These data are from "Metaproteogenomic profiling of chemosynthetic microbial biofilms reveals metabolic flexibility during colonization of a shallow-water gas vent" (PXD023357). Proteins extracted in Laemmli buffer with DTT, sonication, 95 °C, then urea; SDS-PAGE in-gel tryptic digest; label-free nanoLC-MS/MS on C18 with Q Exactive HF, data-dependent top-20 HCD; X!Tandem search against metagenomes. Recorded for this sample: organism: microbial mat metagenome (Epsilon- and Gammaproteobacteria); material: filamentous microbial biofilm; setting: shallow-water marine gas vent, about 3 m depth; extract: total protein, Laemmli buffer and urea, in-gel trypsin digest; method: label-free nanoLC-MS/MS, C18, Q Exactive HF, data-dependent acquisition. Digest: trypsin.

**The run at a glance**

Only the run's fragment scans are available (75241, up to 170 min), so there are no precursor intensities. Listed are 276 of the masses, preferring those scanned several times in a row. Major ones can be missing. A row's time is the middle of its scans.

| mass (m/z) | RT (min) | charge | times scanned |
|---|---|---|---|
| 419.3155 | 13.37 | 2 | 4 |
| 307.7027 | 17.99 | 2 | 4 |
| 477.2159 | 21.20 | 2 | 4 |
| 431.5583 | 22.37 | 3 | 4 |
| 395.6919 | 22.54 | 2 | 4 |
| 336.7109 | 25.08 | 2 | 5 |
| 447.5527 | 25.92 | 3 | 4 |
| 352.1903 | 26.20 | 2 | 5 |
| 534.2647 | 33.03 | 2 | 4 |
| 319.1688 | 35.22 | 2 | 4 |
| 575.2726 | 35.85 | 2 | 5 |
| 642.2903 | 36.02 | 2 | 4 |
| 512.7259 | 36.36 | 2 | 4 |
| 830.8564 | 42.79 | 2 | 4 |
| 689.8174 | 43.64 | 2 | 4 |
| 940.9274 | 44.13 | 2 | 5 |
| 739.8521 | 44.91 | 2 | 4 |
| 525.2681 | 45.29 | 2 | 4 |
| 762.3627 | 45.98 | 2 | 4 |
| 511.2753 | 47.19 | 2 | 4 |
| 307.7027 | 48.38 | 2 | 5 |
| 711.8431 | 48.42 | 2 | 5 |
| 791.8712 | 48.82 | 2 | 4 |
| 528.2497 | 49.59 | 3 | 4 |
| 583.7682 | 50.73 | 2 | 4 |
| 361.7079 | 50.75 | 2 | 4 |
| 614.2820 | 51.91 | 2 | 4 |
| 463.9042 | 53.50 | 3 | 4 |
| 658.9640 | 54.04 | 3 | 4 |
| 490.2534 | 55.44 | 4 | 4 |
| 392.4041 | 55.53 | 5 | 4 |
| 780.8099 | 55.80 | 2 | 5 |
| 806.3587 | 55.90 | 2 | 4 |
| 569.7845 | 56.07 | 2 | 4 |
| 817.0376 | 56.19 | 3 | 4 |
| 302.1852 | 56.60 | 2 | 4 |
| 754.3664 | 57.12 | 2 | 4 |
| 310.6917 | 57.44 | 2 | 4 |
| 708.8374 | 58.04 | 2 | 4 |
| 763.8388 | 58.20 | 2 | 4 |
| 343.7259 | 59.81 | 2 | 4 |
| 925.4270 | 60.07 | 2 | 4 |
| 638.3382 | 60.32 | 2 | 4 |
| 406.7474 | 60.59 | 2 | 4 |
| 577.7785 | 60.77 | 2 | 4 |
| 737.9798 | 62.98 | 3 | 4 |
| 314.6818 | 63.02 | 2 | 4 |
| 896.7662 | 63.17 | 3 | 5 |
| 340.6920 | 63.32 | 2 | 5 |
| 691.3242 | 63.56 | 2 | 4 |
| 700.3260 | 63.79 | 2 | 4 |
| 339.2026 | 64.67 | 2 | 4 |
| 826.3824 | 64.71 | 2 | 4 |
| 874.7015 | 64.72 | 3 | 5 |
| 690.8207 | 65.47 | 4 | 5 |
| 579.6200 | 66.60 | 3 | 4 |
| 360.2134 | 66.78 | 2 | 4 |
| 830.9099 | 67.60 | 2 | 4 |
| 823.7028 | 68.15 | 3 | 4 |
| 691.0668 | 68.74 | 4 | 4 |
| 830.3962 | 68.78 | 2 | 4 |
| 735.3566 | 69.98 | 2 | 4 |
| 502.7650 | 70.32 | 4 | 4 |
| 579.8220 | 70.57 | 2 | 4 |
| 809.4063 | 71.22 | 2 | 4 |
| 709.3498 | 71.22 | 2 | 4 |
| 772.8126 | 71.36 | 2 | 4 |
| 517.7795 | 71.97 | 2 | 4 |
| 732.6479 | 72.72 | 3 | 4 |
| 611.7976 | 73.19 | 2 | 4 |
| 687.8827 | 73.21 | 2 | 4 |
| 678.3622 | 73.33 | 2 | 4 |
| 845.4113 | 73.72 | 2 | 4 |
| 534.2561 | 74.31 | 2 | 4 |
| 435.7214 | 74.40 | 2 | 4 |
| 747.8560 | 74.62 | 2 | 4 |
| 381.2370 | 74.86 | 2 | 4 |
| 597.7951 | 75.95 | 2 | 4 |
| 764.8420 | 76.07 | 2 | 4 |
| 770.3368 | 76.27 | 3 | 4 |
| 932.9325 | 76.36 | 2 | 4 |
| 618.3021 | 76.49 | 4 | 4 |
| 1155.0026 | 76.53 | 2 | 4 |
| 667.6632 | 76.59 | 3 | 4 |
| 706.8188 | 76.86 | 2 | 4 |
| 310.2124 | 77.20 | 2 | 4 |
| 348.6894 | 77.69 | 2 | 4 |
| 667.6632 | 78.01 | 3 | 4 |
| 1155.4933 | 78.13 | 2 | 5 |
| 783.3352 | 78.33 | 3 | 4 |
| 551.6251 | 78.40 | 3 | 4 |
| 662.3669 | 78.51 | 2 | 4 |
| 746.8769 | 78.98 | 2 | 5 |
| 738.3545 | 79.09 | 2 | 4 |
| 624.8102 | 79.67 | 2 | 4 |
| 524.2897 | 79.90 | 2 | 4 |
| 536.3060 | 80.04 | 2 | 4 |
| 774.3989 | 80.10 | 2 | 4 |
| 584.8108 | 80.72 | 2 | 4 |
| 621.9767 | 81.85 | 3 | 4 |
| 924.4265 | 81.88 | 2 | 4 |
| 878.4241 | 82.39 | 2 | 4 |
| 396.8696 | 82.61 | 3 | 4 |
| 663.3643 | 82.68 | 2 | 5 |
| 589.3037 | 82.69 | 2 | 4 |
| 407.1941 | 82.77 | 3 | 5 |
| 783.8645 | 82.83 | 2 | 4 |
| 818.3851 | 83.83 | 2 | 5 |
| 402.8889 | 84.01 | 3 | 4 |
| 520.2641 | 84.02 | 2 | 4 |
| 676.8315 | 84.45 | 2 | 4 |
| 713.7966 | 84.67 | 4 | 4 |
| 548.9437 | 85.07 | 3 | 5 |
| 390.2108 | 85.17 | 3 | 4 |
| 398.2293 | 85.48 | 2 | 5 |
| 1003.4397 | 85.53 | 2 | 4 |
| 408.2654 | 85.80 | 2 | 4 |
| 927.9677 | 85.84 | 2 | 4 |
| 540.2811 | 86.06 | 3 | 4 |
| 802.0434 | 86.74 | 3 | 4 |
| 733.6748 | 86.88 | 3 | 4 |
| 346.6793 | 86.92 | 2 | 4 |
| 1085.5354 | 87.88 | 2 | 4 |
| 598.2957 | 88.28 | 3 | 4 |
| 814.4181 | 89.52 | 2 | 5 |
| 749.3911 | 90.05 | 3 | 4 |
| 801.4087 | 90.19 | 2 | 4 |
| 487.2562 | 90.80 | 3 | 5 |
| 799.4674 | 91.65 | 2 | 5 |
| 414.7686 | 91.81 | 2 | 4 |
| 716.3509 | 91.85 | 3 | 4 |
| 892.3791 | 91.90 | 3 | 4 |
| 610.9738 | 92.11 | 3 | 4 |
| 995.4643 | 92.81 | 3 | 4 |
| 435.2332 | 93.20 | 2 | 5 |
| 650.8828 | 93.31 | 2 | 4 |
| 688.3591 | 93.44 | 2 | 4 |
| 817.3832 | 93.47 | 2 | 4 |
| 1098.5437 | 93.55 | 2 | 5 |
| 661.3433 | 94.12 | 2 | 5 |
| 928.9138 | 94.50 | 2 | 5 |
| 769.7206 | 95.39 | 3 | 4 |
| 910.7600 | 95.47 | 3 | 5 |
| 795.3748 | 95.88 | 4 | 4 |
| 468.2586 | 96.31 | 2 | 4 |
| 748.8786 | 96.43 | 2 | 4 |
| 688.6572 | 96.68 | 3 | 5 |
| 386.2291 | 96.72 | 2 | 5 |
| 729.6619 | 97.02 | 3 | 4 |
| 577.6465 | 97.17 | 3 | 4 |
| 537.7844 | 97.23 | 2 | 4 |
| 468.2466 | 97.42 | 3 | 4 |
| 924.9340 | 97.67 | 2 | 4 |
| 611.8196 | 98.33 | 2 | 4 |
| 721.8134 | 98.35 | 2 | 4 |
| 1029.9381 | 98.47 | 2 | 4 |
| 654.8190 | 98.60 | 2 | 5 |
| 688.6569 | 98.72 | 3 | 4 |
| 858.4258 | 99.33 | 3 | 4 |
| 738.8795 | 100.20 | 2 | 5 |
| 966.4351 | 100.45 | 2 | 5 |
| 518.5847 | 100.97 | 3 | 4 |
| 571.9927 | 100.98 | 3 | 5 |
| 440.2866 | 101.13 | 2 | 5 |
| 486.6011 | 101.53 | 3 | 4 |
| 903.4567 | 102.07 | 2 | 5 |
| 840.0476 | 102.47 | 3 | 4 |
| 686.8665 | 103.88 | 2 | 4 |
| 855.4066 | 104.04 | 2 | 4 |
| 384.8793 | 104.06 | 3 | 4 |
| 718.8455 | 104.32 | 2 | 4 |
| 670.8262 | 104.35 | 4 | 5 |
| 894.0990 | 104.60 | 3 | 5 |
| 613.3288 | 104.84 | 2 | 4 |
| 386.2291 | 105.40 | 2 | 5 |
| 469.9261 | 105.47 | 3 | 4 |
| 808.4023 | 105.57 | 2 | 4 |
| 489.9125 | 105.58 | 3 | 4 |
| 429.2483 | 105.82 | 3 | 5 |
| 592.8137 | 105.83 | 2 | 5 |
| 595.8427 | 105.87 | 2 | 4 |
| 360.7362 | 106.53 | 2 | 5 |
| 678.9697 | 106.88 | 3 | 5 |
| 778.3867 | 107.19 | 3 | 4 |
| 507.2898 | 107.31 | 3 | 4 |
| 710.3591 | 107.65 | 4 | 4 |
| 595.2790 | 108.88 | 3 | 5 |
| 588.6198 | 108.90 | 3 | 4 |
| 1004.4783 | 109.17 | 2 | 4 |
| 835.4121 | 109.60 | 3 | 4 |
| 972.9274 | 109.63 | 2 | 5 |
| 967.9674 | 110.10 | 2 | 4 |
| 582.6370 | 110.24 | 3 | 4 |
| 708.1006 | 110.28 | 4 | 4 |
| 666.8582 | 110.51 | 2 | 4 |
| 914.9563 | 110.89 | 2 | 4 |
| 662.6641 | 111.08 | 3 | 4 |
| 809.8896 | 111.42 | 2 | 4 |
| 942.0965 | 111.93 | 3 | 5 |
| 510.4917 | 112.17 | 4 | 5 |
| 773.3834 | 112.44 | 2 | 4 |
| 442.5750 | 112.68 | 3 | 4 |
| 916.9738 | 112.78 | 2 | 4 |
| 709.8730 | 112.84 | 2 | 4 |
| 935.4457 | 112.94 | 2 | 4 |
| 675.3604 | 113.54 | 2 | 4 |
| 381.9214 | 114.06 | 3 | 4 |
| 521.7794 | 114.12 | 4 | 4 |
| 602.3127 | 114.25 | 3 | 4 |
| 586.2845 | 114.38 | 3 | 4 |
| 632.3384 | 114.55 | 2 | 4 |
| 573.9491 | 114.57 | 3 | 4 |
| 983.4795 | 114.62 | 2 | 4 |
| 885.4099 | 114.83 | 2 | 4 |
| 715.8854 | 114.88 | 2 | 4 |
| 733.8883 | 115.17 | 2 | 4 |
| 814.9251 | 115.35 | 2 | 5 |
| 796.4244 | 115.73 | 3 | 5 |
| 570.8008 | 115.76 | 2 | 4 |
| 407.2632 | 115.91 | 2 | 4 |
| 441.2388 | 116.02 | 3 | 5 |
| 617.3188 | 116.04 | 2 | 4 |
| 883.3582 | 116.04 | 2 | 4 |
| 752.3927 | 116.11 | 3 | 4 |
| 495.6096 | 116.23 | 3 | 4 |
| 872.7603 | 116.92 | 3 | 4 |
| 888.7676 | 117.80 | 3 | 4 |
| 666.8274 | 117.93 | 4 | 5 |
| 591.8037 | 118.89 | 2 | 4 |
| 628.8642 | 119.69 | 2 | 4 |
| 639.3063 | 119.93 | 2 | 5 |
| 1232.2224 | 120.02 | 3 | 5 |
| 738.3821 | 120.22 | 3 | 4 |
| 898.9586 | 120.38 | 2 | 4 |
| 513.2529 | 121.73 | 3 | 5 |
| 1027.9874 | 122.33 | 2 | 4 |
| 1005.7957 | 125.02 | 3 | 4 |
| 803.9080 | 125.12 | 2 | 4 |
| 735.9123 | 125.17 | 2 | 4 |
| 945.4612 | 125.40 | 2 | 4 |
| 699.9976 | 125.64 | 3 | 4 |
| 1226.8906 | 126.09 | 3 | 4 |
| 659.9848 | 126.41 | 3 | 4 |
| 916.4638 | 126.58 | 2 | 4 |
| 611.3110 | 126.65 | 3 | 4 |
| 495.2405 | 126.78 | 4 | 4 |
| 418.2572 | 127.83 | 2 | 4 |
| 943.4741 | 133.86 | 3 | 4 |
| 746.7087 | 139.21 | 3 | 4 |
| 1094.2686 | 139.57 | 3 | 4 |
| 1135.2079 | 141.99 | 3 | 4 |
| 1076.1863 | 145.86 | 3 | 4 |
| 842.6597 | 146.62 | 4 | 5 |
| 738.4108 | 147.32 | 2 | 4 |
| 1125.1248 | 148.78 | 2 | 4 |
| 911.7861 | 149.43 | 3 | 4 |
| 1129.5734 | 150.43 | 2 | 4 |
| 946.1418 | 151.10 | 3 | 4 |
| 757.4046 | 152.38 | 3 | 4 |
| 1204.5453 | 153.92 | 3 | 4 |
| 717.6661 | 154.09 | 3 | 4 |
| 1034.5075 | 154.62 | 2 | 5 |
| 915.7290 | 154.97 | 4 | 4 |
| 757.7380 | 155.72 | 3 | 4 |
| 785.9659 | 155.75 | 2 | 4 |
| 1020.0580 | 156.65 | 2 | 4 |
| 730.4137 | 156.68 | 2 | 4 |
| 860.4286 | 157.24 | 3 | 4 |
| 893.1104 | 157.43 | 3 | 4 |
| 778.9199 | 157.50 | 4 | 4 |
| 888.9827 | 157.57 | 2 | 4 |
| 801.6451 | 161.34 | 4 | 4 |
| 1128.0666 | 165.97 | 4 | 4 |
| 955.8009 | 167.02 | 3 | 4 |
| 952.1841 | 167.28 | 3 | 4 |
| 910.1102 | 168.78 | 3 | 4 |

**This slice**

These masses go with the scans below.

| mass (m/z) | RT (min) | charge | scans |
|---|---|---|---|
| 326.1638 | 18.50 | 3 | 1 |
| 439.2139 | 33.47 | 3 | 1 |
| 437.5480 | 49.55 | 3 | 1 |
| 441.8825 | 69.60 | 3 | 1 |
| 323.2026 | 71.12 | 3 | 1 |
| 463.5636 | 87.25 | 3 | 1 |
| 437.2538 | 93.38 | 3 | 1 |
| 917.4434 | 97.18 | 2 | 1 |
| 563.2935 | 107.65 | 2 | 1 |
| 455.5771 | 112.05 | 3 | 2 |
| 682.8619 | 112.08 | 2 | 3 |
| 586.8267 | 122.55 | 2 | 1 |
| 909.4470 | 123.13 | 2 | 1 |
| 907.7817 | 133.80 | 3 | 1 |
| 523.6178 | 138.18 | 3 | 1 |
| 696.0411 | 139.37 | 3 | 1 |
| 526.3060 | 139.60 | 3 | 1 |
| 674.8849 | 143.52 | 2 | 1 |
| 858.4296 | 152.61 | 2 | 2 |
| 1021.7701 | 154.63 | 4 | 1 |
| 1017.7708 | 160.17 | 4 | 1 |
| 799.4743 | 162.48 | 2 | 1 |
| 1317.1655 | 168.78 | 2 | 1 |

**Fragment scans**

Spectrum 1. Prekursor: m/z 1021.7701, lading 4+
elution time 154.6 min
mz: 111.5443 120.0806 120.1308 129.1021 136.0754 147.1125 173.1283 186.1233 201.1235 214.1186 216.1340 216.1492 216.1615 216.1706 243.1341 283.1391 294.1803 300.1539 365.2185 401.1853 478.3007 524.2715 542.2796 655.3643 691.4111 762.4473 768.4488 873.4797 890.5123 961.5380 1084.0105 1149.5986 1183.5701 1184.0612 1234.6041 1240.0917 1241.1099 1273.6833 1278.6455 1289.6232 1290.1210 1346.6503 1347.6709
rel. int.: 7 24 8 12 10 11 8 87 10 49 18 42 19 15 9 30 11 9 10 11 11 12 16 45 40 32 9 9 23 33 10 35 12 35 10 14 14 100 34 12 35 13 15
Candidates, best first:
  NVSISEPIFQGHFPDHPIYP(+15.99)GVMIIEGMAQAGGVLAFK with an M+1 precursor, tentative
  NVSISEPIFQGHFPDHPIYPGVM(+15.99)IIEGMAQAGGVLAFK with an M+1 precursor, speculative
The peaks do not settle the modification site.
Peak annotations (top candidate):
- 186.12: a2
- 214.12: b2
- 691.41: y7
- 1290.12: b23^2+
- 1149.60: y12
- 1278.65: y13
- 961.54: y10
- 762.45: y8
- 283.14: b3-18
- 120.08: imm(F)
- 890.51: y9
- 1346.65: b24^2+
- 129.10: y1-18
- 147.11: y1
- 294.18: y2
- 478.30: y4
- 401.19: int P(+15.99)GVM
- 365.22: y3
- 201.12: int SI
- 136.08: imm(Y)
- 873.48: y9-17
- 243.13: int IE
- 300.15: int IEG
- 173.13: int SI-28

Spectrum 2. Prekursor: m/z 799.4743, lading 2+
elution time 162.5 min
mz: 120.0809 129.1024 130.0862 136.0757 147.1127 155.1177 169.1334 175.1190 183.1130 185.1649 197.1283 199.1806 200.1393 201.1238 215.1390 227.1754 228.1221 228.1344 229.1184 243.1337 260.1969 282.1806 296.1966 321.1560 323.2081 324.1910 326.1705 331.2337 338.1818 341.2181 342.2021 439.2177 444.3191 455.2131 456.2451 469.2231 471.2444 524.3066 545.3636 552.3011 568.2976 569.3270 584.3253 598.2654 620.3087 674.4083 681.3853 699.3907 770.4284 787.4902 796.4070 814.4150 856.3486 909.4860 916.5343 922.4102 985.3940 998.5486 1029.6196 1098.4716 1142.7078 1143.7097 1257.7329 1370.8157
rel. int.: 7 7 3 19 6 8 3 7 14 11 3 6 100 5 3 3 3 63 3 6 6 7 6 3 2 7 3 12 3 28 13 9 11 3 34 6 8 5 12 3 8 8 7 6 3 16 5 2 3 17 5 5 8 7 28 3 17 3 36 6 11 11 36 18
Candidates, best first: unknown

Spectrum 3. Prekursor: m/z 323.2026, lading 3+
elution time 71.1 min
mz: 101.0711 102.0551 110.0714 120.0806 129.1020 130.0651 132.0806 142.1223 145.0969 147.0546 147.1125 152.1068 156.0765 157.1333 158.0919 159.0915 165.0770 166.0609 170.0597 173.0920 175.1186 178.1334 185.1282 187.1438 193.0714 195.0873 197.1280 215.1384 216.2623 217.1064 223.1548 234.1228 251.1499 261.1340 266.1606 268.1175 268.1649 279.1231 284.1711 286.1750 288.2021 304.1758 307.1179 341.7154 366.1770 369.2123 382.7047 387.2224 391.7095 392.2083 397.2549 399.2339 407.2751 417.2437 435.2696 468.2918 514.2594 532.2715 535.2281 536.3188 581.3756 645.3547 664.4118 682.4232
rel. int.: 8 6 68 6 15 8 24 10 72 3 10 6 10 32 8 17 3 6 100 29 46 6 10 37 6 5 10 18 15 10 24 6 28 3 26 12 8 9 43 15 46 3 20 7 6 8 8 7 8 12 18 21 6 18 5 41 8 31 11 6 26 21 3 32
Candidates, best first:
  TALTLALHK, firm
Peak annotations:
- 145.10: a2
- 110.07: imm(H)
- 284.17: y2
- 468.29: y4
- 682.42: y6
- 173.09: b2
- 266.16: y2-18
- 581.38: y5
- 397.25: y3
- 286.18: b3
- 129.10: y1-18
- 147.11: y1
- 268.16: b3-18
- 369.21: b4-18
- 341.72: y6^2+
- 387.22: b4
- 435.27: int LALH
- 664.41: y6-18

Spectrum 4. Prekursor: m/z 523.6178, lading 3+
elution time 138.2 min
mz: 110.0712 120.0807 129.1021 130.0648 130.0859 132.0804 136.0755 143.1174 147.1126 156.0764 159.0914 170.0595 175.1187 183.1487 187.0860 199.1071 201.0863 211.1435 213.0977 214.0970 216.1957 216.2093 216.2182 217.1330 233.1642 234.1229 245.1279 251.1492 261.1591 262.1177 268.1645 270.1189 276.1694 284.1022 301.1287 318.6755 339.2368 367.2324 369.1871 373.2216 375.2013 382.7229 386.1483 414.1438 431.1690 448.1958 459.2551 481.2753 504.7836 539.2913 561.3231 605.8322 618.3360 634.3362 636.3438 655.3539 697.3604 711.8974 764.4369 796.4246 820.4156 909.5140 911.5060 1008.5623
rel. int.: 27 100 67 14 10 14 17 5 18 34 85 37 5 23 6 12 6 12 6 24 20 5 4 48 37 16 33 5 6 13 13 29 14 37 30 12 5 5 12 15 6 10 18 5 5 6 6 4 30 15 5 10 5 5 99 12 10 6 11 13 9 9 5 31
Candidates, best first:
  WNFLPFKPGLVGGH, firm
Peak annotations:
- 120.08: imm(F)
- 636.34: y7
- 159.09: imm(W)
- 217.13: int PF-28
- 233.16: int FL-28
- 284.10: b2-17
- 156.08: y1
- 245.13: int PF
- 1008.56: y10
- 301.13: b2
- 504.78: y10^2+
- 270.12: y3
- 110.07: imm(H)
- 183.15: int LP-28
- 234.12: int NF-28
- 539.29: y6
- 373.22: int PFK
- 276.17: int FK
- 262.12: int NF
- 268.16: int PGL
- 369.19: y4
- 318.68: y7^2+
- 211.14: int LP
- 764.44: y8
- 382.72: y8^2+
- 448.20: b3
- 213.10: y2
- 261.16: int FL
- 375.20: int NFL
- 367.23: int PGLV
- 431.17: b3-17
- 561.32: y11^2+
- 911.51: y9
- 481.28: int PGLVGG

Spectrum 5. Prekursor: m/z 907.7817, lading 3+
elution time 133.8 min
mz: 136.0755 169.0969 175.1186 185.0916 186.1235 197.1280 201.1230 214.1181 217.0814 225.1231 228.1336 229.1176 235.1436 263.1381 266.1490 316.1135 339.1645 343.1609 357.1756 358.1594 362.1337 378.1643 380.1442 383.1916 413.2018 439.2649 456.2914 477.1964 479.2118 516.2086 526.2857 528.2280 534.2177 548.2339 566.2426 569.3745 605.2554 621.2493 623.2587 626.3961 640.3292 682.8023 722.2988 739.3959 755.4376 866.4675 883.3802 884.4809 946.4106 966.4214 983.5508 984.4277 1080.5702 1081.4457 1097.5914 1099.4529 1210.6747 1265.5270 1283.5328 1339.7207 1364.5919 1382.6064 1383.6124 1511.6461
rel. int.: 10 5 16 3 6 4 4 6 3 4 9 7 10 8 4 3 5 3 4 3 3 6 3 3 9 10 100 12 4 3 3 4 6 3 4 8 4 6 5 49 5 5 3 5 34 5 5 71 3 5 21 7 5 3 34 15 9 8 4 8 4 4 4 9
Candidates, best first:
  VYDTSGPYTDPTVEINVDEGIPAIR, firm
Peak annotations:
- 456.29: y4
- 626.40: y6
- 755.44: y7
- 175.12: y1
- 1099.45: b10
- 477.20: int PYTD
- 439.26: y4-17
- 235.14: a2
- 136.08: imm(Y)
- 228.13: int IN
- 413.20: int DPTV
- 263.14: b2
- 569.37: y5
- 229.12: int VE
- 984.43: b9
- 378.16: b3
- 186.12: int NV-28
- 214.12: int NV
- 966.42: b9-18
- 169.10: int PA
- 883.38: b8
- 339.16: int EIN-18
- 623.26: b6
- 479.21: b4
- 357.18: int EIN
- 201.12: int TV
- 605.26: b6-18
- 566.24: b5
- 217.08: int DT
- 548.23: b5-18
- 343.16: int TSGP
- 380.14: int YDT
- 362.13: int YDT-18
- 1081.45: b10-18

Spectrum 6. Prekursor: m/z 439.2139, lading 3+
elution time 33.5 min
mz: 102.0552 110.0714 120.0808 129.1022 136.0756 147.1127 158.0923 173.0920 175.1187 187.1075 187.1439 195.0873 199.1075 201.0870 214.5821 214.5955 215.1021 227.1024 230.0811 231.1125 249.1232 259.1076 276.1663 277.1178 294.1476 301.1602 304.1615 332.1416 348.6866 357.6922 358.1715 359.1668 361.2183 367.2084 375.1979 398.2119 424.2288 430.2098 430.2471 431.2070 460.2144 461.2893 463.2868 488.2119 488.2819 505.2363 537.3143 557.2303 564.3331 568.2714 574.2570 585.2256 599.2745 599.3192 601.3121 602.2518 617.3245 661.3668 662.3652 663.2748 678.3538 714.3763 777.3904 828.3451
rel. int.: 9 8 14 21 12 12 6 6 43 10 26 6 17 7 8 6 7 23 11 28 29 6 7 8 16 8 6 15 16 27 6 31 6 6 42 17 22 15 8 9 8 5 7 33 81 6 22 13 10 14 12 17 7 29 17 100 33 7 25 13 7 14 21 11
Candidates, best first:
  RSDENPEIAER, firm
Peak annotations:
- 602.25: b5
- 488.28: y4
- 175.12: y1
- 375.20: y3
- 617.32: y5
- 488.21: b4
- 359.17: b3
- 599.32: y5-18
- 357.69: y6^2+
- 227.10: int PE
- 199.11: int PE-28
- 585.23: b5-17
- 348.69: y6-18^2+
- 714.38: y6
- 574.26: a5
- 828.35: b7
- 102.06: imm(E)
- 460.21: a4
- 201.09: int AE
- 304.16: y2
- 358.17: y3-17
- 173.09: int AE-28
- 158.09: y1-17

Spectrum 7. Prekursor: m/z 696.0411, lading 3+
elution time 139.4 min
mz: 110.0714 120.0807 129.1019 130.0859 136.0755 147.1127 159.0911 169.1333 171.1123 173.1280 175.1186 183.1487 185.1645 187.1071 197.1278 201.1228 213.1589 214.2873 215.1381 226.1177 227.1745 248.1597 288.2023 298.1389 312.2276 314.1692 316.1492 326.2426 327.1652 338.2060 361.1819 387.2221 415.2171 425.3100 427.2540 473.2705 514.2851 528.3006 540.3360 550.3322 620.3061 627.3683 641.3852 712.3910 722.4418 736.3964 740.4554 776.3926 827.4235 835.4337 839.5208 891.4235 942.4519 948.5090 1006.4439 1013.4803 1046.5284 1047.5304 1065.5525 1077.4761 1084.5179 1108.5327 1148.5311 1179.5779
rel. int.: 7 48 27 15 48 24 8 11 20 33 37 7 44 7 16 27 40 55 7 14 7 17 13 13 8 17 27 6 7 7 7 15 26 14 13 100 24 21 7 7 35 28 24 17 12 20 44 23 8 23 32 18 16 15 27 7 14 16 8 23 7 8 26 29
Candidates, best first:
  VTDIVVLVVAADDGVM(+15.99)PQTK, firm
Peak annotations:
- 473.27: y4
- 185.16: int IV-28
- 740.46: b7
- 213.16: int IV
- 620.31: y5
- 173.13: a2
- 839.52: b8
- 627.37: b6
- 129.10: y1-18
- 316.15: b3
- 201.12: b2
- 1006.44: y9
- 1148.53: y11
- 147.11: y1
- 776.39: y7
- 1077.48: y10
- 528.30: b5
- 171.11: int VA
- 891.42: y8
- 248.16: y2
- 942.45: y9-64
- 130.09: y1-17
- 425.31: int IVVL
- 226.12: int PQ
- 298.14: b3-18
- 427.25: int DIVV
- 722.44: b7-18
- 827.42: y8-64
- 312.23: int IVV
- 1084.52: y11-64
- 1013.48: y10-64
- 327.17: int PQT

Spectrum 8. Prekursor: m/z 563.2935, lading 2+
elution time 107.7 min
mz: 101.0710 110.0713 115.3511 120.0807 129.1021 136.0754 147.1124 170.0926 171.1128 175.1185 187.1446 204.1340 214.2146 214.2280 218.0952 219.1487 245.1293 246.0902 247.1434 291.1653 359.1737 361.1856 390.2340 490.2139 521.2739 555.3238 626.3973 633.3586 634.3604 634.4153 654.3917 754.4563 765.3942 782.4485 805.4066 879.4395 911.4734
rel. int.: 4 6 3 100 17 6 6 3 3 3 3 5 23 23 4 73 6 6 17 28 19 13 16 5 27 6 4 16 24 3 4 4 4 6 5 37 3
Candidates, best first:
  FVNMIMVSGK, fair
  FVNMLMVSGK, speculative
I/L variants: identical fragment masses.
Peak annotations (top candidate):
- 120.08: imm(F)
- 219.15: a2
- 879.44: y8
- 291.17: y3
- 521.27: y5
- 634.36: y6
- 359.17: int NMI
- 129.10: y1-18
- 247.14: b2
- 390.23: y4
- 361.19: b3
- 147.11: y1
- 245.13: int MI
- 246.09: int NM
- 490.21: int NMIM
- 204.13: y2
- 218.10: int NM-28
- 765.39: y7

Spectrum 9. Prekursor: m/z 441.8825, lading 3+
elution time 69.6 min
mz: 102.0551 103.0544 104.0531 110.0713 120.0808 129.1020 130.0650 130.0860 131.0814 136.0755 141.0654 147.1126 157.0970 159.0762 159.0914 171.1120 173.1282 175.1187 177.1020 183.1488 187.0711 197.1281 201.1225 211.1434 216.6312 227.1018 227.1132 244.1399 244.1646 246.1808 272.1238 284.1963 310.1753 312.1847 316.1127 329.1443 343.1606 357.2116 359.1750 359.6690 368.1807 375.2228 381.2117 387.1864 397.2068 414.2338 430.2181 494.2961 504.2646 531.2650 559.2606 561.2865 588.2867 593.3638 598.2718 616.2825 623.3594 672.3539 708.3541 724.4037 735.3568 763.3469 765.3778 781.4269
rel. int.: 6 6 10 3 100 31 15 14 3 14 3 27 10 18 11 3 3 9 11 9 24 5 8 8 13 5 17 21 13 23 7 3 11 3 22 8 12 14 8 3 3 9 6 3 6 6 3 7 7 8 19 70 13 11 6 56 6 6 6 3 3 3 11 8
Candidates, best first:
  SRWEGFGEEVK, firm
Peak annotations:
- 120.08: imm(F)
- 561.29: y5
- 616.28: b5
- 129.10: y1-18
- 147.11: y1
- 187.07: int EG
- 246.18: y2
- 316.11: int GEE
- 244.14: b2
- 559.26: b4
- 159.08: int EG-28
- 227.11: b2-17
- 130.09: y1-17
- 357.21: y3-18
- 588.29: a5
- 765.38: y7
- 159.09: imm(W)
- 375.22: y3
- 531.27: a4
- 504.26: y4
- 598.27: b5-18
- 708.35: y6
- 102.06: imm(E)
- 735.36: a6
- 430.22: b3
- 763.35: b6

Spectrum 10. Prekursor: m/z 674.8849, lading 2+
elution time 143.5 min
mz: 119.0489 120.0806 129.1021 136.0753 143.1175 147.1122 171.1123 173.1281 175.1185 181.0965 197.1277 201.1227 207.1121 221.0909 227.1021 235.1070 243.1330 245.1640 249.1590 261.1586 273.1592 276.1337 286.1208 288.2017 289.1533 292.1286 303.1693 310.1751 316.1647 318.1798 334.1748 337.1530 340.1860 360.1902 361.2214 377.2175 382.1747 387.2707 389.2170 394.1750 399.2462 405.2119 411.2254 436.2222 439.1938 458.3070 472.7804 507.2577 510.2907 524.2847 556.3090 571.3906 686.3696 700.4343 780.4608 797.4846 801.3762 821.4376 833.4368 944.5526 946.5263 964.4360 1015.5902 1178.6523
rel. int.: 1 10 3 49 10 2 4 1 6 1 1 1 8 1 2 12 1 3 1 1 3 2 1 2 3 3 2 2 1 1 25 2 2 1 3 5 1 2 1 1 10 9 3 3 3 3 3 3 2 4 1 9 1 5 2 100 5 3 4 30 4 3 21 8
Candidates, best first:
  GIYAFPELAVLR, firm
Peak annotations:
- 797.48: y7
- 136.08: imm(Y)
- 944.55: y8
- 334.17: b3
- 1015.59: y9
- 235.11: int YA
- 120.08: imm(F)
- 143.12: a2
- 399.25: y7^2+
- 405.21: b4
- 571.39: y5
- 1178.65: y10
- 207.11: int YA-28
- 175.12: y1
- 700.43: y6
- 377.22: a4
- 171.11: b2
- 458.31: y4
- 472.78: y8^2+
- 411.23: int PELA
- 340.19: int PEL
- 510.29: int PELAV
- 227.10: int PE
- 780.46: y7-17
- 288.20: y2
- 387.27: y3
- 382.17: int YAF
- 243.13: int EL
- 316.16: b3-18

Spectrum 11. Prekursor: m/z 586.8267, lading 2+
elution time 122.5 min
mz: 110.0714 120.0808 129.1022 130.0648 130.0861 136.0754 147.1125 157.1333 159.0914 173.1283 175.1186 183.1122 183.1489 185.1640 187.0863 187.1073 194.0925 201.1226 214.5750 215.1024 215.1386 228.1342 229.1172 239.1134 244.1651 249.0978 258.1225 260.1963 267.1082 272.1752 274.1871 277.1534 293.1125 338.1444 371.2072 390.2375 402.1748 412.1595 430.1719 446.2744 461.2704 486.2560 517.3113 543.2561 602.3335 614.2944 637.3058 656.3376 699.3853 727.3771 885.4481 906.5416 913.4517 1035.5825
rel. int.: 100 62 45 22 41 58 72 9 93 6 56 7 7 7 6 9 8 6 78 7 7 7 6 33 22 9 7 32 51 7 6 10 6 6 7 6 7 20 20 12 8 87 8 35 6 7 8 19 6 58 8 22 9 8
Candidates, best first:
  HEYLIAWIK, firm
Peak annotations:
- 110.07: imm(H)
- 159.09: imm(W)
- 147.11: y1
- 136.08: imm(Y)
- 727.38: b6
- 267.11: b2
- 129.10: y1-18
- 130.09: y1-17
- 543.26: b4
- 239.11: a2
- 260.20: y2
- 906.54: y7
- 430.17: b3
- 412.16: b3-18
- 656.34: b5
- 446.27: y3
- 277.15: int YL
- 249.10: b2-18
- 913.45: b7
- 1035.58: y8
- 517.31: y4
- 258.12: int AW
- 371.21: int IAW
- 402.17: a3
- 390.24: int YLI
- 699.39: a6
- 293.11: int EY

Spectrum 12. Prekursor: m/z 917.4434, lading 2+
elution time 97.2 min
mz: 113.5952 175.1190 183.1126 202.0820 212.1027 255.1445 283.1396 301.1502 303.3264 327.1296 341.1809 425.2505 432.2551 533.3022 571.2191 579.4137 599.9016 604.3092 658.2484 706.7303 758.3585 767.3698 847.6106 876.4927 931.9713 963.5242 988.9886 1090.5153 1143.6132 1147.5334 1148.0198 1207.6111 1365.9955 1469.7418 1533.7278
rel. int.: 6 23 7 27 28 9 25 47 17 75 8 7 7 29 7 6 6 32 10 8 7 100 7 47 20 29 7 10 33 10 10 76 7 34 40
Candidates, best first:
  NSVPNDPM(+15.99)SPFVTSGIR, firm
Peak annotations:
- 767.37: y14^2+
- 1207.61: y11
- 327.13: int PND
- 876.49: y8
- 301.15: b3
- 1533.73: y14
- 1469.74: y14-64
- 1143.61: y11-64
- 604.31: y11^2+
- 533.30: y5
- 963.52: y9
- 212.10: int PN
- 202.08: b2
- 283.14: b3-18
- 175.12: y1
- 658.25: int PNDPM(+15.99)S
- 758.36: y14-18^2+
- 432.26: y4
- 571.22: int PNDPM(+15.99)

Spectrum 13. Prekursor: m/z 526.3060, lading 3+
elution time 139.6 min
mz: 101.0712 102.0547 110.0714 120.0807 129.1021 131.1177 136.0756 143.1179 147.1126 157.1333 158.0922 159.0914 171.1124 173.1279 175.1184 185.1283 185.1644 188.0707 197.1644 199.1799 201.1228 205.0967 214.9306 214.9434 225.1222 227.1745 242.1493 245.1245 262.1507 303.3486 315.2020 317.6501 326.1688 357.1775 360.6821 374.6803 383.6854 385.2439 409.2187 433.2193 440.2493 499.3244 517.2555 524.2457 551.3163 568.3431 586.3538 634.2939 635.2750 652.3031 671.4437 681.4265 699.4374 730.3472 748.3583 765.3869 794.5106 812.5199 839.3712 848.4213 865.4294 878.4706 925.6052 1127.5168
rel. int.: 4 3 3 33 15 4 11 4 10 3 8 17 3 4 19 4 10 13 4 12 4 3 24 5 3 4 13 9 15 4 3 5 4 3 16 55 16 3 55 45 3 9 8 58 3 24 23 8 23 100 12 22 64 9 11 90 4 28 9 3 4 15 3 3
Candidates, best first:
  KSVALSLILQDFSR, firm
Peak annotations:
- 652.30: y5
- 765.39: y6
- 699.44: b7
- 524.25: y4
- 374.68: y6-17^2+
- 409.22: y3
- 120.08: imm(F)
- 812.52: b8
- 568.34: b6-18
- 635.28: y5-17
- 586.35: b6
- 681.43: b7-18
- 175.12: y1
- 878.47: y7
- 262.15: y2
- 242.15: int LQ
- 199.18: int LI-28
- 671.44: a7
- 748.36: y6-17
- 245.12: y2-17
- 499.32: b5
- 158.09: y1-17
- 634.29: y5-18
- 317.65: y5-18^2+
- 227.17: int LI
- 185.13: int AL
- 101.07: imm(Q)
- 794.51: b8-18
- 173.13: int LS-28
- 201.12: int LS
- 143.12: int VA-28
- 357.18: int LQD
- 315.20: b3
- 385.24: int ALSL
- 171.11: int VA
- 157.13: int AL-28
- 925.61: b9

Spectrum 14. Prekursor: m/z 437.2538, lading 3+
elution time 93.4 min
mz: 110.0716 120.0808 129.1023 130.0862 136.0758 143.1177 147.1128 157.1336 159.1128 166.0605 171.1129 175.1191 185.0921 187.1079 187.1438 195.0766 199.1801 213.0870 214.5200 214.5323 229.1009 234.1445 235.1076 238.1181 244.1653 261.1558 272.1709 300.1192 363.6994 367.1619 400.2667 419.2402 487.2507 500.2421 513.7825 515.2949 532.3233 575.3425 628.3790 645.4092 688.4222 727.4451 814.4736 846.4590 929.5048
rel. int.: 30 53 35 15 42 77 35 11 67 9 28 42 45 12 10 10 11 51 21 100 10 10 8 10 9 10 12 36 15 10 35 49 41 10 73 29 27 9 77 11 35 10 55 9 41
Candidates, best first:
  GLIPDSVIDRPK, firm
Peak annotations:
- 143.12: a2
- 628.38: y5
- 513.78: y9^2+
- 814.47: y7
- 929.50: y8
- 300.12: int PDS
- 147.11: y1
- 129.10: y1-18
- 400.27: y3
- 515.29: y4
- 171.11: b2
- 130.09: y1-17
- 727.45: y6
- 244.17: y2

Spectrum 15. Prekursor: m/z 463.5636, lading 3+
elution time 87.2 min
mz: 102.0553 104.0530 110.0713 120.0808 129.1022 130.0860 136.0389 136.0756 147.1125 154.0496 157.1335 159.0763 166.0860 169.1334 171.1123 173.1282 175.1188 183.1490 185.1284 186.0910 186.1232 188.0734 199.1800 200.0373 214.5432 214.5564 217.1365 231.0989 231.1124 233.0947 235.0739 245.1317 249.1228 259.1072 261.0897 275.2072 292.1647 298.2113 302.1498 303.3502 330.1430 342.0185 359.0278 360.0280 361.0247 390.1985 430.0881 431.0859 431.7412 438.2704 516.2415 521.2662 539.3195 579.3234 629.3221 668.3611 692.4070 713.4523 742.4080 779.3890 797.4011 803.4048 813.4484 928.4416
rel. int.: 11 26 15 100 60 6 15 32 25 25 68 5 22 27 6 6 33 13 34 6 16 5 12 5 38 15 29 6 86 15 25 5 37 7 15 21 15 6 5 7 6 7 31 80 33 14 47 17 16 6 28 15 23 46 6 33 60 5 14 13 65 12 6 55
Candidates, best first:
  EFALMEETYKK, firm
Peak annotations:
- 120.08: imm(F)
- 797.40: y6
- 129.10: y1-18
- 928.44: y7
- 249.12: a2
- 668.36: y5
- 136.08: imm(Y)
- 104.05: imm(M)
- 147.11: y1
- 539.32: y4
- 275.21: y2
- 521.27: y8^2+
- 390.20: y6-18^2+
- 779.39: y6-18
- 102.06: a1
- 259.11: b2-18
- 438.27: y3
- 330.14: b3-18
- 130.09: y1-17

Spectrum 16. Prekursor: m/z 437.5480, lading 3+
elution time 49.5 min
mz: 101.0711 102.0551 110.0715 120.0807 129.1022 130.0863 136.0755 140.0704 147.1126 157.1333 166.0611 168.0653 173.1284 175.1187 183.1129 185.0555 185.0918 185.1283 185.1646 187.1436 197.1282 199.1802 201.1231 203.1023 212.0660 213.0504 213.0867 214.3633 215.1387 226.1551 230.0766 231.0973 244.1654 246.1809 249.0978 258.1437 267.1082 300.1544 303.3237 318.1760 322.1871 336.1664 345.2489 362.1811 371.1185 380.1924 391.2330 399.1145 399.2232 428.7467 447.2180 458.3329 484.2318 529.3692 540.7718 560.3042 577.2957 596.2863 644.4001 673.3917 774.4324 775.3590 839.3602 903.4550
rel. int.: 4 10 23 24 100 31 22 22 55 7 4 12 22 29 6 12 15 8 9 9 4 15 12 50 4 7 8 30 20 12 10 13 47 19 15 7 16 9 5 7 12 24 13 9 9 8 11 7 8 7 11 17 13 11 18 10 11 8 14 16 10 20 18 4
Candidates, best first:
  TELKDM(+15.99)GEFPK, firm
Peak annotations:
- 129.10: y1-18
- 147.11: y1
- 203.10: a2
- 244.17: y2
- 130.09: y1-17
- 120.08: imm(F)
- 775.36: y7-64
- 839.36: y7
- 540.77: y9^2+
- 484.23: y8^2+
- 231.10: b2
- 226.16: y2-18
- 577.30: y5
- 391.23: y3
- 102.06: imm(E)
- 596.29: y10-18^2+
- 213.09: b2-18
- 903.46: y8-64

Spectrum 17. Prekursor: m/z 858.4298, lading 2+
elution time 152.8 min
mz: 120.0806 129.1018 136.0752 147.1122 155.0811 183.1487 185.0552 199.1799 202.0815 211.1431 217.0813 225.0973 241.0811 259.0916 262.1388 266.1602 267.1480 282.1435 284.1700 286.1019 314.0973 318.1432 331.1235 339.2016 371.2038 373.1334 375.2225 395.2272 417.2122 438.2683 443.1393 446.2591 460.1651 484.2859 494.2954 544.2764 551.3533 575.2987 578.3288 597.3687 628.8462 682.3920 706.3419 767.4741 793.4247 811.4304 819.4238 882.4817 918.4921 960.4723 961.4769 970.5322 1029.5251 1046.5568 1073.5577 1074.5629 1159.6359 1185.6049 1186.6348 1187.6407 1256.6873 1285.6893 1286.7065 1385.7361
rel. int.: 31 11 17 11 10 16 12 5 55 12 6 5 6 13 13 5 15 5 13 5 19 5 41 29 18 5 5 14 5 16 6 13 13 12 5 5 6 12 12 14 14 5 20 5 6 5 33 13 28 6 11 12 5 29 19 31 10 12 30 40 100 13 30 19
Candidates, best first:
  SNEEPLQVIMDAIEK, firm
Peak annotations:
- 1256.69: y11
- 202.08: b2
- 331.12: b3
- 819.42: y7
- 1046.56: y9
- 339.20: int PLQ
- 918.49: y8
- 706.34: y6
- 314.10: b3-17
- 1385.74: y12
- 183.15: int PL-28
- 438.27: int PLQV
- 628.85: y11^2+
- 460.17: b4
- 259.09: int EE
- 575.30: y5
- 185.06: b2-17
- 211.14: int PL
- 129.10: y1-18
- 147.11: y1
- 1159.64: y10
- 241.08: int EE-18
- 551.35: int PLQVI
- 443.14: b4-17
- 682.39: int PLQVIM
- 373.13: int NEE
- 1029.53: y9-17

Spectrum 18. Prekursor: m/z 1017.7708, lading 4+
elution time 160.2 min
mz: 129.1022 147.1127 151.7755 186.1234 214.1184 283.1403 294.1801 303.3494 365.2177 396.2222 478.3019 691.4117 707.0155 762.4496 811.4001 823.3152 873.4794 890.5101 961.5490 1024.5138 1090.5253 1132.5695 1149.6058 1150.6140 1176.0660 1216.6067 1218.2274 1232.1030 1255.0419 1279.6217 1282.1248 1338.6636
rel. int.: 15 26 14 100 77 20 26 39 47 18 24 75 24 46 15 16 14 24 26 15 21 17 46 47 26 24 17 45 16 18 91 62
Candidates, best first:
  NVSISEPIFQGHFPDHPIYPGVMIIEGMAQAGGVLAFK with an M+1 precursor, good
Peak annotations:
- 186.12: a2
- 1282.12: b23^2+
- 214.12: b2
- 691.41: y7
- 1338.66: b24^2+
- 365.22: y3
- 1150.61: y12 iso1
- 762.45: y8
- 1149.61: y12
- 147.11: y1
- 961.55: y10
- 294.18: y2
- 1216.61: b22^2+
- 890.51: y9
- 478.30: y4
- 283.14: b3-18
- 396.22: b4-18
- 129.10: y1-18
- 811.40: b22^3+
- 873.48: y9-17

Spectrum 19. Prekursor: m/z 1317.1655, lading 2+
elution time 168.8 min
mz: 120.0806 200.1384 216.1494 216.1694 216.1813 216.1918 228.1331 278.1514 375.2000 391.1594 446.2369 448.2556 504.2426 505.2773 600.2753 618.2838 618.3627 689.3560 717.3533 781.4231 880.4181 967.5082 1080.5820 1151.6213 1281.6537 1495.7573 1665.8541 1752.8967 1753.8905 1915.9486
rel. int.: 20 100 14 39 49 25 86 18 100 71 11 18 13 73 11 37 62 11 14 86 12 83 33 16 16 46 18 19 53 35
Candidates, best first:
  NIFAGDVYAGLSQEALW(+15.99)YIGGLMK with an M+1 precursor, good
Peak annotations:
- 375.20: b3
- 200.14: a2
- 781.42: y7
- 228.13: b2
- 505.28: y5
- 391.16: int FAGD
- 618.36: y6
- 1753.89: y16 iso1
- 618.28: b6
- 1915.95: y17
- 120.08: imm(F)
- 1752.90: y16
- 448.26: y4
- 278.15: y2
- 717.35: b7
- 880.42: b8
- 600.28: b6-18
- 689.36: a7
- 446.24: b4

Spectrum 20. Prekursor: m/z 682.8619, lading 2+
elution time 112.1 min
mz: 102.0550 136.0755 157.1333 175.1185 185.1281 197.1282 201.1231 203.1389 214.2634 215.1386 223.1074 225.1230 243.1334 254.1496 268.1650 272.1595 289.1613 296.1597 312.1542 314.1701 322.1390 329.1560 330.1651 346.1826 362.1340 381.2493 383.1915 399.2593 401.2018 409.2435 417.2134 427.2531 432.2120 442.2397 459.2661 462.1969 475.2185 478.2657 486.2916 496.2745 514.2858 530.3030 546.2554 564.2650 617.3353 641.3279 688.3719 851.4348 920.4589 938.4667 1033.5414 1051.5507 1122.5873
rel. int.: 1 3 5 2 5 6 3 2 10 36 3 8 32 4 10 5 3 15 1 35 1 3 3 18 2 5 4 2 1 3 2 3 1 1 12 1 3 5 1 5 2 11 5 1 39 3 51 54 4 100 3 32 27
Candidates, best first:
  ELALSYASAIGGGR, firm
Peak annotations:
- 938.47: y10
- 851.43: y9
- 688.37: y8
- 617.34: y7
- 215.14: a2
- 314.17: b3
- 243.13: b2
- 1051.55: y11
- 1122.59: y12
- 346.18: y4
- 296.16: b3-18
- 459.27: y5
- 530.30: y6
- 225.12: b2-18
- 157.13: int LA-28
- 185.13: int LA
- 496.27: b5-18
- 272.16: int ALS
- 920.46: y10-18
- 254.15: int ALS-18
- 289.16: y3
- 409.24: b4-18
- 427.25: b4
- 201.12: int LS
- 329.16: y4-17
- 1033.54: y11-18
- 136.08: imm(Y)
- 399.26: a4
- 417.21: y9-18^2+
- 514.29: b5
- 175.12: y1
- 442.24: y5-17
- 486.29: a5
- 102.06: a1
- 322.14: int SYA

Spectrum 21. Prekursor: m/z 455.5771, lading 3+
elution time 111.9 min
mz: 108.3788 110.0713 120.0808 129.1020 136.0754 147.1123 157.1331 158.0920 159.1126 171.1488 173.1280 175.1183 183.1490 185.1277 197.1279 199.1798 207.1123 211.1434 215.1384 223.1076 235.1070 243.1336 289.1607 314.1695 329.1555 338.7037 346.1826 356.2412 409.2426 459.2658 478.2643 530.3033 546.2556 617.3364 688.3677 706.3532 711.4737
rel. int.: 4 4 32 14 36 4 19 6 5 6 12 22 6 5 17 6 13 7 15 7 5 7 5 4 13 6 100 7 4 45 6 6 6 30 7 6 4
The same neutral mass as scan 20, in a different charge state and at about the same time. Recurring here: scan 20's b3, y1, y3, y4, y5, y6, y7 and y8.
Candidates, best first:
  ELALSYASAIGGGR, firm
Peak annotations:
- 346.18: y4
- 459.27: y5
- 136.08: imm(Y)
- 617.34: y7
- 175.12: y1
- 157.13: int LA-28
- 215.14: a2
- 207.11: int YA-28
- 329.16: y4-17
- 243.13: b2
- 688.37: y8
- 530.30: y6
- 158.09: y1-17
- 185.13: int LA
- 289.16: y3
- 235.11: int YA
- 314.17: b3
- 409.24: b4-18

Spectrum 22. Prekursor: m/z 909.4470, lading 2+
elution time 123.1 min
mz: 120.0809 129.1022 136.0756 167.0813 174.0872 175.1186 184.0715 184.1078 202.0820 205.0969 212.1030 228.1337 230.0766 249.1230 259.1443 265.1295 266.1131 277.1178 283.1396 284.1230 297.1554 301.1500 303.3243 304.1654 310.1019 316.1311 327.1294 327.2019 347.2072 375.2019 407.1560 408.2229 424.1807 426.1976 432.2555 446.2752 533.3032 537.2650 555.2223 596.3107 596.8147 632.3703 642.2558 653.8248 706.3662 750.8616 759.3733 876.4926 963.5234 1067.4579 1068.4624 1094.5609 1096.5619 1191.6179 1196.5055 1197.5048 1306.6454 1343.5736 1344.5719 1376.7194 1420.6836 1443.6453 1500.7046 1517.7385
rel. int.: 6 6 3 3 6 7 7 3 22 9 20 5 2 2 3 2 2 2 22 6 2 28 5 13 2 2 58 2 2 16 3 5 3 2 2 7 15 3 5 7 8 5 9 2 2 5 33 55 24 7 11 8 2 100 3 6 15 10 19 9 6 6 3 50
Against scan 12, this peptide measures about 15.99 Da lighter. Recurring here: scan 12's b2, b3, y1, y4, y5, y8 and y9. Moved by the same mass, divided by the ion's charge: scan 12's y11 to 1191.62, y11^2+ to 596.31, y14 to 1517.74, y14^2+ to 759.37.
Candidates, best first:
  NSVPNDPMSPFVTSGIR, firm
Peak annotations:
- 1191.62: y11
- 327.13: int PND
- 876.49: y8
- 1517.74: y14
- 759.37: y14^2+
- 301.15: b3
- 963.52: y9
- 202.08: b2
- 283.14: b3-18
- 212.10: int PN
- 1306.65: y12
- 533.30: y5
- 642.26: int PNDPMS
- 1094.56: y10
- 596.81: y11^2+ iso1
- 175.12: y1
- 596.31: y11^2+
- 184.07: b2-18
- 174.09: a2
- 1420.68: y13
- 120.08: imm(F)
- 284.12: b3-17
- 632.37: y6
- 750.86: y14-17^2+
- 555.22: int PNDPM
- 184.11: int PN-28
- 424.18: int PNDP
- 1500.70: y14-17
- 426.20: int VPND
- 653.82: y12^2+
- 316.13: int PMS
- 432.26: y4
- 230.08: int ND

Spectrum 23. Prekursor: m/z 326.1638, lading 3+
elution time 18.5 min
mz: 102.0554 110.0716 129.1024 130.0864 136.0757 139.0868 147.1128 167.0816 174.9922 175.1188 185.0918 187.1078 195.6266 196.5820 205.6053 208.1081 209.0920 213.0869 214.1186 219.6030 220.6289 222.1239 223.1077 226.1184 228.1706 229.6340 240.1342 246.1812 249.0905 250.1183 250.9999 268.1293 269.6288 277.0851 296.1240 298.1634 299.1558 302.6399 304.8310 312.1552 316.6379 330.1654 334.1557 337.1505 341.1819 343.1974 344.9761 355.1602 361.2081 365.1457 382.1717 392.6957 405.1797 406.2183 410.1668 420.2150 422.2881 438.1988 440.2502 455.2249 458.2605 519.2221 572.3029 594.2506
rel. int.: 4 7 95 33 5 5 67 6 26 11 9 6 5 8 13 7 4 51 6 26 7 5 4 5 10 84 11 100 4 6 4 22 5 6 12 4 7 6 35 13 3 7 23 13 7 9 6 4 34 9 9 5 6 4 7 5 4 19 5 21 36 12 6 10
Candidates, best first:
  M(+15.99)EKNPDVK, firm
Peak annotations:
- 246.18: y2
- 129.10: y1-18
- 229.63: y4^2+
- 147.11: y1
- 213.09: b2-64
- 458.26: y4
- 304.83: parent-64^3+
- 361.21: y3
- 130.09: y1-17
- 455.22: b4-64
- 312.16: int PDV
- 519.22: b4
- 228.17: y2-18
- 343.20: y3-18
- 220.63: y4-18^2+
- 341.18: b3-64
- 405.18: b3
- 572.30: y5
- 277.09: b2
- 440.25: y4-18
- 102.06: imm(E)
- 406.22: y7-18^2+
- 249.09: a2

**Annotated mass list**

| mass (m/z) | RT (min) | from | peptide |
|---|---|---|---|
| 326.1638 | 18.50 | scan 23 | M(+15.99)EKNPDVK |
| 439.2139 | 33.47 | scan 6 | RSDENPEIAER |
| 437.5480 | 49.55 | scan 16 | TELKDM(+15.99)GEFPK |
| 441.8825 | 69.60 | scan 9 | SRWEGFGEEVK |
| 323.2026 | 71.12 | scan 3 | TALTLALHK |
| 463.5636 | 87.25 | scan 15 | EFALMEETYKK |
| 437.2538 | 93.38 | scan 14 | GLIPDSVIDRPK |
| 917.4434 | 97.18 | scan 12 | NSVPNDPM(+15.99)SPFVTSGIR |
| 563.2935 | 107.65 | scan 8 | FVNMIMVSGK (I or L uncertain) |
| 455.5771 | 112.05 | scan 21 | ELALSYASAIGGGR |
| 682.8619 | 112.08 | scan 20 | ELALSYASAIGGGR |
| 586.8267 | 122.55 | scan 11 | HEYLIAWIK |
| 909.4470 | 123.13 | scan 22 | NSVPNDPMSPFVTSGIR |
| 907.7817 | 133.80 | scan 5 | VYDTSGPYTDPTVEINVDEGIPAIR |
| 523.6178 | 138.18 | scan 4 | WNFLPFKPGLVGGH |
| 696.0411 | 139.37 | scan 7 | VTDIVVLVVAADDGVM(+15.99)PQTK |
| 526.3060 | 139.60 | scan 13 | KSVALSLILQDFSR |
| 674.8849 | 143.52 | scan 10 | GIYAFPELAVLR |
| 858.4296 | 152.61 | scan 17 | SNEEPLQVIMDAIEK |
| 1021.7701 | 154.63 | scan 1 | NVSISEPIFQGHFPDHPIYP(+15.99)GVMIIEGMAQAGGVLAFK with an M+1 precursor (only a guess) |
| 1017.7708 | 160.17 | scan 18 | NVSISEPIFQGHFPDHPIYPGVMIIEGMAQAGGVLAFK with an M+1 precursor |
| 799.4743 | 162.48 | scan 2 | unknown |
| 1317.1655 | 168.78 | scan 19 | NIFAGDVYAGLSQEALW(+15.99)YIGGLMK with an M+1 precursor |